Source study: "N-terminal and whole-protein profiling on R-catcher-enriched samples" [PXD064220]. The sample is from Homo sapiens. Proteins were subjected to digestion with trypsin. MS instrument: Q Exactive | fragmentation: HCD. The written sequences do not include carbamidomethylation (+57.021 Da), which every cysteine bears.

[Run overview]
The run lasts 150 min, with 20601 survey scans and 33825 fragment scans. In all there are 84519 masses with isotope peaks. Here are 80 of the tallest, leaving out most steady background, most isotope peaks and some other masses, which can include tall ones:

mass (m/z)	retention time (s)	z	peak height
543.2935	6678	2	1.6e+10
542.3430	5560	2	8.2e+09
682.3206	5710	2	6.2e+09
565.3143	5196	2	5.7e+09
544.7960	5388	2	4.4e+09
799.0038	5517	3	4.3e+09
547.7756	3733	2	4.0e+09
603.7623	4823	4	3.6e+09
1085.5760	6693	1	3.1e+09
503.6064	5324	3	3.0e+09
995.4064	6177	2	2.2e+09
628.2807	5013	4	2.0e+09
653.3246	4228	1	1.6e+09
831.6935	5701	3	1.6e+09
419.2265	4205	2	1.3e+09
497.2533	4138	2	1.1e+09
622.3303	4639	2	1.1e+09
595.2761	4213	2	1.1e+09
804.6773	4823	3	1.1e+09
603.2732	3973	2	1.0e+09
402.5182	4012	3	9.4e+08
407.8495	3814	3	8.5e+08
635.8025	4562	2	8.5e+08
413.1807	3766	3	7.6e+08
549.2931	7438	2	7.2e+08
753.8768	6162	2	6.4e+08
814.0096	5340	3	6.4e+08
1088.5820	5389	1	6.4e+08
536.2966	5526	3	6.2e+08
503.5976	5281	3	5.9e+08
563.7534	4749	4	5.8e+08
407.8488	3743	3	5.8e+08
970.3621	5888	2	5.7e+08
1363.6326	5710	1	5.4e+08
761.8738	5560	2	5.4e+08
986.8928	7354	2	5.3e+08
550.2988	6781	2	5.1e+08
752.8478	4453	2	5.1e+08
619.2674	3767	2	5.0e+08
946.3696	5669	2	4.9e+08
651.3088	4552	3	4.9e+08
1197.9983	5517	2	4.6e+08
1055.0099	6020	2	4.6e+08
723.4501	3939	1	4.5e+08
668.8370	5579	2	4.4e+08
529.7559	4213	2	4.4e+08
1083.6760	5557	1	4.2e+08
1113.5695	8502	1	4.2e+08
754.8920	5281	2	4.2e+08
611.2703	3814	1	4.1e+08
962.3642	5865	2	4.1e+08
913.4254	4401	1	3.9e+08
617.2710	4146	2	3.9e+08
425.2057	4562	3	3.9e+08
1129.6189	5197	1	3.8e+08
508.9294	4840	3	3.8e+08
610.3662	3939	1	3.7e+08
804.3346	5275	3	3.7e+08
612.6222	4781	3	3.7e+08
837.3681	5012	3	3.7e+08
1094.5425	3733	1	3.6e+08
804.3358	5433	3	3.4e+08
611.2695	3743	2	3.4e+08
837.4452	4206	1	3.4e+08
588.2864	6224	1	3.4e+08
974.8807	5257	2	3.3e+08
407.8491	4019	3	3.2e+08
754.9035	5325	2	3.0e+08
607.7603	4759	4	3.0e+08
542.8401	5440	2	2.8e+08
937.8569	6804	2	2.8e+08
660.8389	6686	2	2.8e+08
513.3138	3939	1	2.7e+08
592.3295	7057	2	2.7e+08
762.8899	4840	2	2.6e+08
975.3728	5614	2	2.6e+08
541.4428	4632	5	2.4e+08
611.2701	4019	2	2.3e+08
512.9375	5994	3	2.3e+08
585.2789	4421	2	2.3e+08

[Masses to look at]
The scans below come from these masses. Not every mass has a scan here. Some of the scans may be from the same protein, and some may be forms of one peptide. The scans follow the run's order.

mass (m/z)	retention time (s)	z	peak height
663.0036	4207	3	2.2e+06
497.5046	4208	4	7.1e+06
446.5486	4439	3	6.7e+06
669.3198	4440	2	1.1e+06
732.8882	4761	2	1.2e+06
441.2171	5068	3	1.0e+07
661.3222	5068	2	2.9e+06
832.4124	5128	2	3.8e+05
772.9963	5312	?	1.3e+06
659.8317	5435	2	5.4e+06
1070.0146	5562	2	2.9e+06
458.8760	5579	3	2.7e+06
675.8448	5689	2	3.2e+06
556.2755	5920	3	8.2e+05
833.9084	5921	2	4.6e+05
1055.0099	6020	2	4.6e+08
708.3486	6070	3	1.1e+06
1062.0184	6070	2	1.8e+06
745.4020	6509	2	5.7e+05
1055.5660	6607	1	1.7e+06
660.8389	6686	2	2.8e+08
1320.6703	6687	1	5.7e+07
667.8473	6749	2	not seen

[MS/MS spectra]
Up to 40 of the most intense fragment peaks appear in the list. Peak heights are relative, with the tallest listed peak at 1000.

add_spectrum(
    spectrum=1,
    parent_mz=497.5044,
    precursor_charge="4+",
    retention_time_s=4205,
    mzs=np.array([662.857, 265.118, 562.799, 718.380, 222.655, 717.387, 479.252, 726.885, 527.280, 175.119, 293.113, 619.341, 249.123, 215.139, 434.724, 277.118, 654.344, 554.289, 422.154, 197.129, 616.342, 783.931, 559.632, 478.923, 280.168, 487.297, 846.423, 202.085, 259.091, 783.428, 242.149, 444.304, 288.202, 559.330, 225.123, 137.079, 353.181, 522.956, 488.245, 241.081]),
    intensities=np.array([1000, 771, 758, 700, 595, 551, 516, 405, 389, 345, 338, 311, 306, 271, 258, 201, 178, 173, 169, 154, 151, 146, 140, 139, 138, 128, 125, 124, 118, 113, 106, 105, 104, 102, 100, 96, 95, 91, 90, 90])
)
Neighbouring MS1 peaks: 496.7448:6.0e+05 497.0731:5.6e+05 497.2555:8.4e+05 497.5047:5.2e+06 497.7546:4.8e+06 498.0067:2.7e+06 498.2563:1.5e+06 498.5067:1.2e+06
Candidates:
* YEELQSLAGKHGDDLRR, probability 0.99
Peak labels: 175.119 y1+ | 222.655 y3++ | 241.081 int EE-H2O | 242.149 int LQ | 259.091 int EE | 265.118 a2+ | 280.168 y4++ | 293.113 b2+ | 422.154 b3+ | 434.724 y7++ | 444.304 y3+ | 527.280 y9++ | 554.289 y10-NH3++ | 559.330 y4+ | 562.799 y10++ | 619.341 y11++ | 654.344 y12-NH3++ | 662.857 y12++ | 726.885 y13++ | 783.428 y14++ | 783.931 y14++ iso1

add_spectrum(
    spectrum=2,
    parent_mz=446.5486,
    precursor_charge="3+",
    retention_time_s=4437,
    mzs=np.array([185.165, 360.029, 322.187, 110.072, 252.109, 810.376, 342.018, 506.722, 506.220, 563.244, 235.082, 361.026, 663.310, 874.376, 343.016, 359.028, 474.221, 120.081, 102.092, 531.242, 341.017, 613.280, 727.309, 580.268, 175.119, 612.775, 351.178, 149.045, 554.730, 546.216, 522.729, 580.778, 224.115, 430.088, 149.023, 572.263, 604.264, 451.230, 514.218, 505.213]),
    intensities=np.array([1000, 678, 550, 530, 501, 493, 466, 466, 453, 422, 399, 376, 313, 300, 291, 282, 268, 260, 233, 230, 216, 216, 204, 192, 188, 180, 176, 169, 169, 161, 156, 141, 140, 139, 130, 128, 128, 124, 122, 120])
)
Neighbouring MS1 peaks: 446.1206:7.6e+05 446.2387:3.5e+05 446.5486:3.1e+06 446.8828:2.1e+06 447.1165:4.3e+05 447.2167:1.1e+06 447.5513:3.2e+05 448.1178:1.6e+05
Candidates:
* LVNHFM[Oxidation]EEFR, probability 0.99
Peak labels: 110.072 immonium H | 120.081 immonium F | 175.119 y1+ | 185.165 a2+ | 224.115 int NH-CO | 252.109 int NH | 322.187 y2+ | 351.178 int VNH | 451.230 y3+ | 474.221 y7-CH4SO++ | 506.220 y7++ | 506.722 y7++ iso1 | 531.242 y8-CH4SO++ | 546.216 int NHFM[Oxidation] | 554.730 y8-NH3++ | 563.244 y8++ | 580.268 y4+ | 580.778 y9-CH4SO++ | 604.264 y9-NH3++ | 612.775 y9++ | 613.280 y9++ iso1 | 663.310 y5-CH4SO+ | 727.309 y5+ | 810.376 y6-CH4SO+ | 874.376 y6+

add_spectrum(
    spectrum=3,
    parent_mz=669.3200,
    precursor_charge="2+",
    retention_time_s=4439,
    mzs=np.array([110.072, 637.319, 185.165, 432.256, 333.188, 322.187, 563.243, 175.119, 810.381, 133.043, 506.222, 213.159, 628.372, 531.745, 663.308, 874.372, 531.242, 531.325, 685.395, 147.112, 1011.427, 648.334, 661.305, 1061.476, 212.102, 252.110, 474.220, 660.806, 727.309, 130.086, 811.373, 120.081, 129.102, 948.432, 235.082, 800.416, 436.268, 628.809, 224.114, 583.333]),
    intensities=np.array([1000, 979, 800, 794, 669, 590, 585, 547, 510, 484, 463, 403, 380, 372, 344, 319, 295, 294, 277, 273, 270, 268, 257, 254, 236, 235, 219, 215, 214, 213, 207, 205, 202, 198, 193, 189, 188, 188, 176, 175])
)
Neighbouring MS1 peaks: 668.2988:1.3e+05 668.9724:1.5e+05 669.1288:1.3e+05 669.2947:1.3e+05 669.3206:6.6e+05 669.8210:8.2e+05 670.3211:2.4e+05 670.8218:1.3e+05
Same neutral mass as scan 2, at another charge and at about the same time. Shared peaks include that scan's y1+, y2+, y5+, y6+, y7++ and y8++.
Candidates:
* LVNHFM[Oxidation]EEFR, probability 0.99
Peak labels: 110.072 immonium H | 120.081 immonium F | 175.119 y1+ | 185.165 a2+ | 213.159 b2+ | 322.187 y2+ | 474.220 y7-CH4SO++ | 506.222 y7++ | 531.242 y8-CH4SO++ | 531.745 y8-CH4SO++ iso1 | 563.243 y8++ | 637.319 precursor-CH4SO++ | 660.806 precursor-NH3++ | 661.305 precursor-NH3++ iso1 | 663.308 y5-CH4SO+ | 727.309 y5+ | 810.381 y6-CH4SO+ | 874.372 y6+ | 1011.427 y7+ | 1061.476 y8-CH4SO+

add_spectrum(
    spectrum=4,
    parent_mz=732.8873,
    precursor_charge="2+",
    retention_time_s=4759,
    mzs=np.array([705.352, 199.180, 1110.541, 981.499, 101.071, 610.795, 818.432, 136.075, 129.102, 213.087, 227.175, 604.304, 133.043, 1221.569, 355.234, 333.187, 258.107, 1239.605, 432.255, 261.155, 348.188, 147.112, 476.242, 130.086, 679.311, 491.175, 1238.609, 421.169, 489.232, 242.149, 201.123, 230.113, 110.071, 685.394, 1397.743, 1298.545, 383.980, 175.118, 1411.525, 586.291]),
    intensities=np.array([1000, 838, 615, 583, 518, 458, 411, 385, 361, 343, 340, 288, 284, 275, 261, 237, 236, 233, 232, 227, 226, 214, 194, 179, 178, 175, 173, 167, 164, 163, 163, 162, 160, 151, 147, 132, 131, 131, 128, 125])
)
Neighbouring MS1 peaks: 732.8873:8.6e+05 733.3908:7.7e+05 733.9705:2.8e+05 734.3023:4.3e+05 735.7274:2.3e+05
Candidates:
* ILQEYITQQSNK, probability 0.99
Peak labels: 101.071 immonium Q | 129.102 y1-H2O+ | 130.086 y1-NH3+ | 136.075 immonium Y | 147.112 y1+ | 199.180 a2+ | 227.175 b2+ | 230.113 int TQ | 242.149 int LQ | 258.107 int QE | 261.155 y2+ | 348.188 y3+ | 355.234 b3+ | 421.169 int QEY | 476.242 y4+ | 586.291 y5-H2O+ | 604.304 y5+ | 610.795 y10-H2O++ | 705.352 y6+ | 818.432 y7+ | 981.499 y8+ | 1110.541 y9+ | 1221.569 y10-NH3+ | 1238.609 y10+ | 1239.605 y10+ iso1

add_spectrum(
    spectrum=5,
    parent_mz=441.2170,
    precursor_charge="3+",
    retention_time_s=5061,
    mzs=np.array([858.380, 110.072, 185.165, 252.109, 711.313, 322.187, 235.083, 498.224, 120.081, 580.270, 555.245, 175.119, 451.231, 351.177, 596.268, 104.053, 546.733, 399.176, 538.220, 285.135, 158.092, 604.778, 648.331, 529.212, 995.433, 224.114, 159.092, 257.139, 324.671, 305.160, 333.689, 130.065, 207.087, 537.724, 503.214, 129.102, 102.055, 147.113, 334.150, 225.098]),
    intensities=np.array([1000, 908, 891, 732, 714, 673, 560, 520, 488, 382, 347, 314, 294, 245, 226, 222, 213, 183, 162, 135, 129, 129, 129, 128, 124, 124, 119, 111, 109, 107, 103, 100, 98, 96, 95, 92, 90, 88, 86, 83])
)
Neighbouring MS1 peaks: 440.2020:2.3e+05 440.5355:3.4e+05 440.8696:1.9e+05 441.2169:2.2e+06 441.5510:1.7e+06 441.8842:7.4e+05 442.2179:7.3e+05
Compared with scan 2, this peptide measures about 15.99 Da lighter. Shared peaks include scan 2's y1+, y2+, y3+ and y4+. Moved by the same mass, divided by the ion's charge: that scan's y5+ to 711.313, y6+ to 858.380, y7++ to 498.224, y8++ to 555.245, y9++ to 604.778.
Candidates:
* LVNHFMEEFR, probability 0.99
Peak labels: 102.055 immonium E | 104.053 immonium M | 110.072 immonium H | 120.081 immonium F | 158.092 y1-NH3+ | 175.119 y1+ | 185.165 a2+ | 224.114 int NH-CO | 252.109 int NH | 257.139 int HF-CO | 285.135 int HF | 305.160 y2-NH3+ | 322.187 y2+ | 351.177 int VNH | 399.176 int NHF | 451.231 y3+ | 498.224 y7++ | 546.733 y8-NH3++ | 555.245 y8++ | 580.270 y4+ | 596.268 y9-NH3++ | 604.778 y9++ | 711.313 y5+ | 858.380 y6+ | 995.433 y7+

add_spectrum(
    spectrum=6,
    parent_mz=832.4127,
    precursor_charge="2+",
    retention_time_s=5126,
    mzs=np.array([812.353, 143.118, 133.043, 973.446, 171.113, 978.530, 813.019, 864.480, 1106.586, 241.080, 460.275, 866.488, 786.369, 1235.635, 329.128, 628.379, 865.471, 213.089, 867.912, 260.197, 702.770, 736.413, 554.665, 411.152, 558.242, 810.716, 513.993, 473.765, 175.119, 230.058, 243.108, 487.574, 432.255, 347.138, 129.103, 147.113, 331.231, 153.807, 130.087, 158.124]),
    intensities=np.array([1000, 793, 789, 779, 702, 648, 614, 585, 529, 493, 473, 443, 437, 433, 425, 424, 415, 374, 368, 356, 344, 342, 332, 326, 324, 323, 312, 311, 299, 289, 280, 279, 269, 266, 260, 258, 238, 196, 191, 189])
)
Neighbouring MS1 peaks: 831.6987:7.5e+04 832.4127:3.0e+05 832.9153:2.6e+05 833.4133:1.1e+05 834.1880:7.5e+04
Candidates:
* AVEEEQNGALYEAIK, probability 0.99
Peak labels: 129.103 y1-H2O+ | 130.087 y1-NH3+ | 143.118 a2+ | 147.113 y1+ | 171.113 b2+ | 243.108 int NGA | 260.197 y2+ | 331.231 y3+ | 460.275 y4+ | 558.242 b5+ | 736.413 y6+ | 864.480 y8+ | 978.530 y9+ | 1106.586 y10+ | 1235.635 y11+

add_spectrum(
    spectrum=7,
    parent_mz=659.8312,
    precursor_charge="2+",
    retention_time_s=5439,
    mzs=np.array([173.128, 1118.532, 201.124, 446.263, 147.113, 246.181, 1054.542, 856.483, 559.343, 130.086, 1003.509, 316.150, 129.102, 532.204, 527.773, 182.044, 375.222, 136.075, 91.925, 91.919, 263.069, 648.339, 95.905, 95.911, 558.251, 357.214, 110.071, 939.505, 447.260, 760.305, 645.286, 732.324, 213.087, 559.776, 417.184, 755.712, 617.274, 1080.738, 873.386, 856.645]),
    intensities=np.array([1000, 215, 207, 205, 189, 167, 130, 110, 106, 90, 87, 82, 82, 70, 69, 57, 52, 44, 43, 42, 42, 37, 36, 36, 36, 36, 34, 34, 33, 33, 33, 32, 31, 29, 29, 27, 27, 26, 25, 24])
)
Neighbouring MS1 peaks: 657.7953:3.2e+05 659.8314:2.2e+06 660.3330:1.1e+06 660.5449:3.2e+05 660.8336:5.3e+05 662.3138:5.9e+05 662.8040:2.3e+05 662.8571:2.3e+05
Candidates:
* SLDM[Oxidation]D[Dehydrated]SIIAEVK, probability 0.70
* SLDM[Oxidation]DS[Dehydrated]IIAEVK, probability 0.15
Too few site-determining ions to place the modification firmly.
Peak labels for the leading candidate: 129.102 y1-H2O+ | 130.086 y1-NH3+ | 147.113 y1+ | 173.128 a2+ | 201.124 b2+ | 246.181 y2+ | 263.069 int DM[Oxidation] | 316.150 b3+ | 357.214 y3-H2O+ | 375.222 y3+ | 446.263 y4+ | 527.773 y10-CH4SO++ | 559.343 y5+ | 559.776 y10++ | 732.324 a7+ | 760.305 b7+ | 856.483 y8+ | 873.386 b8+ | 1003.509 y9+ | 1054.542 y10-CH4SO+ | 1118.532 y10+

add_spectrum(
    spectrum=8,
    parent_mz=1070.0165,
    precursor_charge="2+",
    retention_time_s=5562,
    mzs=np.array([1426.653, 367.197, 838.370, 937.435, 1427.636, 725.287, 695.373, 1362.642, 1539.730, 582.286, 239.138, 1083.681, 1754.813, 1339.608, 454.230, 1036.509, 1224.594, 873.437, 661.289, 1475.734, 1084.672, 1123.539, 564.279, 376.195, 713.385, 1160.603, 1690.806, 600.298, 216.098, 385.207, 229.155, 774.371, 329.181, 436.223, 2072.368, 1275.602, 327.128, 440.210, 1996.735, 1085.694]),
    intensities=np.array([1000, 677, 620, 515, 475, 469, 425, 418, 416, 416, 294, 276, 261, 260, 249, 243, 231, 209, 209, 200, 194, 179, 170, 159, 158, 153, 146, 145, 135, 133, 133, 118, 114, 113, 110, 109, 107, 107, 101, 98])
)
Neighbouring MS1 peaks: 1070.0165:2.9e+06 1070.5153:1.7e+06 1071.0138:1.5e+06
Candidates:
* E[Methyl]LQSQISDTSVVLSM[Oxidation]DNSR, probability 0.90
Peak labels: 216.098 int QS | 229.155 a2+ | 239.138 b2-H2O+ | 329.181 int LQS | 367.197 b3-H2O+ | 376.195 y3+ | 385.207 b3+ | 454.230 b4-H2O+ | 582.286 b5-H2O+ | 600.298 b5+ | 661.289 y6-CH4SO+ | 695.373 b6-H2O+ | 713.385 b6+ | 725.287 y6+ | 774.371 y7-CH4SO+ | 838.370 y7+ | 873.437 y8-CH4SO+ | 937.435 y8+ | 1036.509 y9+ | 1123.539 y10+ | 1224.594 y11+ | 1339.608 y12+ | 1362.642 y13-CH4SO+ | 1426.653 y13+ | 1475.734 y14-CH4SO+ | 1539.730 y14+ | 1754.813 y16+

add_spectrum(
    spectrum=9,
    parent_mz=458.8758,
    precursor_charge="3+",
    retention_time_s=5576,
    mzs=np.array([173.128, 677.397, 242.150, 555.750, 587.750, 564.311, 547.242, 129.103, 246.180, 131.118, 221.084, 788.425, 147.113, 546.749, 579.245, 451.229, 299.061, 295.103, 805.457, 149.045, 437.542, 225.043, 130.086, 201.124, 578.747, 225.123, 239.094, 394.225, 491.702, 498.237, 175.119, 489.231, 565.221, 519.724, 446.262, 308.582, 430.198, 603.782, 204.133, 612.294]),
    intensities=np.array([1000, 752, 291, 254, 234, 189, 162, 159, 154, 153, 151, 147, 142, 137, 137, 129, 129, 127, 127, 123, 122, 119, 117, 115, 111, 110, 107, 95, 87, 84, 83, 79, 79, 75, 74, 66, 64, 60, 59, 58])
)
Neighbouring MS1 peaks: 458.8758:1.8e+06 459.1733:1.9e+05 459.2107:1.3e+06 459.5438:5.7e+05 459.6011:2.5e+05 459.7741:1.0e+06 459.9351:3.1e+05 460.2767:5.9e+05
Candidates:
* SLDM[Oxidation]DSIIAEVK, carrying a calcium ion in place of two protons (+37.947 Da) at an undetermined site, probability 0.40
* something else, probability 0.60
Peak labels: 129.103 y1-H2O+ | 130.086 y1-NH3+ | 147.113 y1+ | 173.128 a2+ | 201.124 b2+ | 246.180 y2+ | 437.542 precursor-CH4SO+++ | 446.262 y4+ | 555.750 y10-CH4SO++ | 578.747 y10-H2O++ | 579.245 y10-NH3++ | 587.750 y10++

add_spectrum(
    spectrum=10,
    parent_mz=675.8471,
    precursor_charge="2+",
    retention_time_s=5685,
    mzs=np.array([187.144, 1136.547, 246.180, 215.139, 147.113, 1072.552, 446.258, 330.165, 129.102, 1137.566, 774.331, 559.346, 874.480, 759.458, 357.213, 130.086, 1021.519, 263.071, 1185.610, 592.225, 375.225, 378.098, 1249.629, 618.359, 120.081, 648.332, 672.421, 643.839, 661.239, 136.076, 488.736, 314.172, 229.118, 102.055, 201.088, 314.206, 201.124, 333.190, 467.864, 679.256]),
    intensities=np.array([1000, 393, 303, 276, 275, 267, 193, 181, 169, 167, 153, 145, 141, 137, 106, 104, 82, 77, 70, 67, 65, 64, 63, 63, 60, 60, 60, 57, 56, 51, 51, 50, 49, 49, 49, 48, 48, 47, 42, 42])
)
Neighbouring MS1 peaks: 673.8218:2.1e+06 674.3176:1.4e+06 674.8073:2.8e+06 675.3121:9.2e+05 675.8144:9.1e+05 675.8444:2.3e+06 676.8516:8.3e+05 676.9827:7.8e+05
Candidates: no reliable match

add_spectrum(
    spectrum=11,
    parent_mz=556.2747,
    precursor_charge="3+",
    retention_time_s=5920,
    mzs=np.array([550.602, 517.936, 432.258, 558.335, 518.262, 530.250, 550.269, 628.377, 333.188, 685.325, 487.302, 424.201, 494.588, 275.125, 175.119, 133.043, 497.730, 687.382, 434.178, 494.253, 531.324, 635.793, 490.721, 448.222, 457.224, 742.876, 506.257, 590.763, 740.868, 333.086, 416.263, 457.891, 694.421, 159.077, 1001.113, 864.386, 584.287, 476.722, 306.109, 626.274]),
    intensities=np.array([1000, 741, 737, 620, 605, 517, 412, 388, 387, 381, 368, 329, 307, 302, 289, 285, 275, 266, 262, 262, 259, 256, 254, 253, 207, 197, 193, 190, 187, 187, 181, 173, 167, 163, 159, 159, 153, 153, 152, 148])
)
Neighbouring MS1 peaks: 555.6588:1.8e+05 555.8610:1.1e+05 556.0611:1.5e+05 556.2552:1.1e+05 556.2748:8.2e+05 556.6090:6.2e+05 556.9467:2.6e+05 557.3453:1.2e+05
Candidates:
* DANAKLSELEAALQR and a calcium ion in place of two protons (+37.947 Da), position not fixed by the fragments, probability 0.90
Peak labels: 159.077 a2+ | 175.119 y1+ | 416.263 y3+ | 434.178 b8++ | 487.302 y4+ | 490.721 b9++ | 494.253 y13+++ | 494.588 y13+++ iso1 | 550.269 precursor-H2O+++ | 550.602 precursor-NH3+++ | 558.335 y5+ | 584.287 y10++ | 590.763 b11++ | 626.274 b12++ | 687.382 y6+ | 740.868 y13++

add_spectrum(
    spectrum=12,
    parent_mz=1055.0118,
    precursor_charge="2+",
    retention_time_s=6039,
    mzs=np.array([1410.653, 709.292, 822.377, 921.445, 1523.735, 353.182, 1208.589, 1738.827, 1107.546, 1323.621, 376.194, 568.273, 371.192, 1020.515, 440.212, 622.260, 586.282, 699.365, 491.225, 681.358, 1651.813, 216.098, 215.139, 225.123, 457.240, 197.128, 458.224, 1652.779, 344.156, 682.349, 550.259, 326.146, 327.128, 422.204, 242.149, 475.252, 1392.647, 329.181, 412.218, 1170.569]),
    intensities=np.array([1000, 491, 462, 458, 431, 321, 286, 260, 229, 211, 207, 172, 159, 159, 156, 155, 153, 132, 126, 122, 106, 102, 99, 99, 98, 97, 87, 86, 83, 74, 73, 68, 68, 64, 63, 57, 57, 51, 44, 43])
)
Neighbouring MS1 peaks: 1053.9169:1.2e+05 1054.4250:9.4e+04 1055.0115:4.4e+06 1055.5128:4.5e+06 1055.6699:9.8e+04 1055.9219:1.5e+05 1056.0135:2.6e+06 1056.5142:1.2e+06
Candidates:
* ELQSQISDTSVVLSMDNSR, probability 0.99
Peak labels: 215.139 a2+ | 216.098 int QS | 225.123 b2-H2O+ | 242.149 int LQ | 326.146 int QSQ-H2O | 329.181 int LQS | 344.156 int QSQ | 353.182 b3-H2O+ | 371.192 b3+ | 376.194 y3+ | 440.212 b4-H2O+ | 457.240 int LQSQ | 458.224 b4+ | 491.225 y4+ | 568.273 b5-H2O+ | 586.282 b5+ | 622.260 y5+ | 681.358 b6-H2O+ | 699.365 b6+ | 709.292 y6+ | 822.377 y7+ | 921.445 y8+ | 1020.515 y9+ | 1107.546 y10+ | 1170.569 b11-H2O+ | 1208.589 y11+ | 1323.621 y12+ | 1392.647 y13-H2O+ | 1410.653 y13+ | 1523.735 y14+ | 1738.827 y16+

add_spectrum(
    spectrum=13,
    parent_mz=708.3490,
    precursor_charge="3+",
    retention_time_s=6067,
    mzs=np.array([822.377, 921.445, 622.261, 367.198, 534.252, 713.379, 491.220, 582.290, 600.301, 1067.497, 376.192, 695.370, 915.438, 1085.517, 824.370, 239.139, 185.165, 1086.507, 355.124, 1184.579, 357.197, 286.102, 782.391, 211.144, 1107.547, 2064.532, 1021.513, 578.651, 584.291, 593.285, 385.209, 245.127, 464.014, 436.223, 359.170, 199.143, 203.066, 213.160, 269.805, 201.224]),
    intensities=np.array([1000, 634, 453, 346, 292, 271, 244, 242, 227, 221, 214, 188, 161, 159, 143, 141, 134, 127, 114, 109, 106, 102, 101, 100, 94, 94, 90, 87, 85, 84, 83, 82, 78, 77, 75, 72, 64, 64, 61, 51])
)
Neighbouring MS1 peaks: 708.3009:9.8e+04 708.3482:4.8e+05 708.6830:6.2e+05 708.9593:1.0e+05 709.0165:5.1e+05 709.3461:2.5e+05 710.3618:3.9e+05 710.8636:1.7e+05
Relative to scan 12, this peptide measures about 14.02 Da heavier. The peaks in common include that scan's y3+, y4+, y5+, y7+, y8+ and y10+. Shifted by that mass: scan 12's b3+ to 385.209, b5+ to 600.301, b6+ to 713.379.
Candidates:
* E[Methyl]LQSQISDTSVVLSMDNSR, probability 0.85
* something else, probability 0.15
Peak labels: 185.165 int VL-CO | 199.143 int VV | 203.066 int SD | 213.160 int VL | 239.139 b2-H2O+ | 245.127 y2-NH3+ | 359.170 y3-NH3+ | 367.198 b3-H2O+ | 376.192 y3+ | 385.209 b3+ | 491.220 y4+ | 582.290 b5-H2O+ | 600.301 b5+ | 622.261 y5+ | 695.370 b6-H2O+ | 713.379 b6+ | 822.377 y7+ | 915.438 b8+ | 921.445 y8+ | 1085.517 b10-H2O+ | 1086.507 b10-NH3+ | 1107.547 y10+ | 1184.579 b11-H2O+

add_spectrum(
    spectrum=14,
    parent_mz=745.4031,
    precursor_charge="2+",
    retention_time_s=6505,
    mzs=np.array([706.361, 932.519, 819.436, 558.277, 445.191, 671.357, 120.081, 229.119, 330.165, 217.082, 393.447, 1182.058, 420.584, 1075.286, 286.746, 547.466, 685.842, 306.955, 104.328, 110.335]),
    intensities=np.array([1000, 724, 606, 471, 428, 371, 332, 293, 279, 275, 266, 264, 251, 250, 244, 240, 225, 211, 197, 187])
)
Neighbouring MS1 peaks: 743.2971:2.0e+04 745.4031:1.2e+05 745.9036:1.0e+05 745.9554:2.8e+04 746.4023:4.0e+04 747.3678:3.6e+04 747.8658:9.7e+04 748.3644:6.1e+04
Candidates:
* LDTDILLGATCGLK, probability 0.90
Peak labels: 217.082 int DT | 229.119 b2+ | 330.165 b3+ | 445.191 b4+ | 558.277 b5+ | 671.357 b6+ | 706.361 y7+ | 819.436 y8+ | 932.519 y9+

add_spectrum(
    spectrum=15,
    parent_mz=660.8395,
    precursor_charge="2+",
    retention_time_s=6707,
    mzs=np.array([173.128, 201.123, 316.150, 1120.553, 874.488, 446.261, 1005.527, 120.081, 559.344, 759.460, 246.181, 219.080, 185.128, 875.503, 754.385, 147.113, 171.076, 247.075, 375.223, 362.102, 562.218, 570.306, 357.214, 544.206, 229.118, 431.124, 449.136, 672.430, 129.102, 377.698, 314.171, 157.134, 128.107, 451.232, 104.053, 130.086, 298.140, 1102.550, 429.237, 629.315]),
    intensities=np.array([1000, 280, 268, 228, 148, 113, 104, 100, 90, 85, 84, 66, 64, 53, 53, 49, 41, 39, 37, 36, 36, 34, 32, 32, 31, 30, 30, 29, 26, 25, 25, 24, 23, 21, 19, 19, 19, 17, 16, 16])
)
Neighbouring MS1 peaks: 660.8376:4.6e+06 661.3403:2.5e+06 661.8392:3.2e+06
Candidates:
* SLDMDSIIAEVK, probability 0.99
Peak labels: 104.053 immonium M | 129.102 y1-H2O+ | 130.086 y1-NH3+ | 147.113 y1+ | 157.134 int IA-CO | 173.128 a2+ | 185.128 int IA | 201.123 b2+ | 219.080 int DM-CO | 229.118 int LD | 246.181 y2+ | 247.075 int DM | 298.140 b3-H2O+ | 314.171 int IAE | 316.150 b3+ | 357.214 y3-H2O+ | 362.102 int DMD | 375.223 y3+ | 429.237 y4-NH3+ | 446.261 y4+ | 449.136 int DMDS | 544.206 b5-H2O+ | 559.344 y5+ | 562.218 b5+ | 672.430 y6+ | 759.460 y7+ | 874.488 y8+ | 1005.527 y9+ | 1102.550 y10-H2O+ | 1120.553 y10+

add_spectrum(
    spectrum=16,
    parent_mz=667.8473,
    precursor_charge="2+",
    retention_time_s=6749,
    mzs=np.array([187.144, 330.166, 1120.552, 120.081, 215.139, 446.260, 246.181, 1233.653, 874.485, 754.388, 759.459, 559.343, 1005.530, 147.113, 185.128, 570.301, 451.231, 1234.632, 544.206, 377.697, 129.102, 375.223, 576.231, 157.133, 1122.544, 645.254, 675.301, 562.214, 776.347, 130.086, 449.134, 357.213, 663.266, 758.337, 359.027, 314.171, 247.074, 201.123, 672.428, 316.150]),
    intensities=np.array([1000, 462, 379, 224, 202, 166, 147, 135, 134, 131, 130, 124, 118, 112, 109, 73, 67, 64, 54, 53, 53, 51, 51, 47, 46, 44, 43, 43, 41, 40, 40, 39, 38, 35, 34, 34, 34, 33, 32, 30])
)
Candidates: unidentified

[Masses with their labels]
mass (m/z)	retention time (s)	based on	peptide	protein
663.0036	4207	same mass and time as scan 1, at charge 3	YEELQSLAGKHGDDLRR	KRT8 (or a close relative)
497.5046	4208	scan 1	YEELQSLAGKHGDDLRR	KRT8 (or a close relative)
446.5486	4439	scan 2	LVNHFM[Oxidation]EEFR	HSPA6 (or a close relative)
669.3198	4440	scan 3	LVNHFM[Oxidation]EEFR	HSPA6 (or a close relative)
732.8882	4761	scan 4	ILQEYITQQSNK	AP1M2
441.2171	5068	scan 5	LVNHFMEEFR	HSPA6 (or a close relative)
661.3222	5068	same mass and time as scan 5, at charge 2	LVNHFMEEFR	HSPA6 (or a close relative)
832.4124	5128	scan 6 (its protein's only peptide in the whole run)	AVEEEQNGALYEAIK	FBXO9 (rests on one peptide)
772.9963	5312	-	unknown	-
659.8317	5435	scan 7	SLDM[Oxidation]D[Dehydrated]SIIAEVK (site uncertain)	KRT8 (or a close relative)
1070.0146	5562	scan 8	E[Methyl]LQSQISDTSVVLSM[Oxidation]DNSR	KRT8 (or a close relative)
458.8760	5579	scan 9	SLDM[Oxidation]DSIIAEVK, carrying a calcium ion in place of two protons (+37.947 Da) at an undetermined site (only a guess)	KRT8 (or a close relative), if the peptide is right
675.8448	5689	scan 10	unknown	-
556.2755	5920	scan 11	DANAKLSELEAALQR with a calcium ion in place of two protons (+37.947 Da) (unlocalised)	KRT8 (or a close relative)
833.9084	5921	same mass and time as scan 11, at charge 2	DANAKLSELEAALQR with a calcium ion in place of two protons (+37.947 Da); the site is not settled	KRT8 (or a close relative)
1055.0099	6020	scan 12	ELQSQISDTSVVLSMDNSR	KRT8 (or a close relative)
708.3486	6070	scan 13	E[Methyl]LQSQISDTSVVLSMDNSR	KRT8 (or a close relative)
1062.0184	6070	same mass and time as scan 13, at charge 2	E[Methyl]LQSQISDTSVVLSMDNSR	KRT8 (or a close relative)
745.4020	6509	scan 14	LDTDILLGATCGLK	PGP
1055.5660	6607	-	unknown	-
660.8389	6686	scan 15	SLDMDSIIAEVK	KRT8 (or a close relative)
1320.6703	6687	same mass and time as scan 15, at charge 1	SLDMDSIIAEVK	KRT8 (or a close relative)
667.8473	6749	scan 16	unknown	-

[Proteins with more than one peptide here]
- Scans 1, 7, 8, 11, 12, 13 and 15: 4 peptides of Keratin, type II cytoskeletal 8 (KRT8, P05787). These scans cover residues 234-264, 286-302 and 348-362 of its 483 residues. 1 of the peptides could also come from a close relative. Scan 9 may belong here too.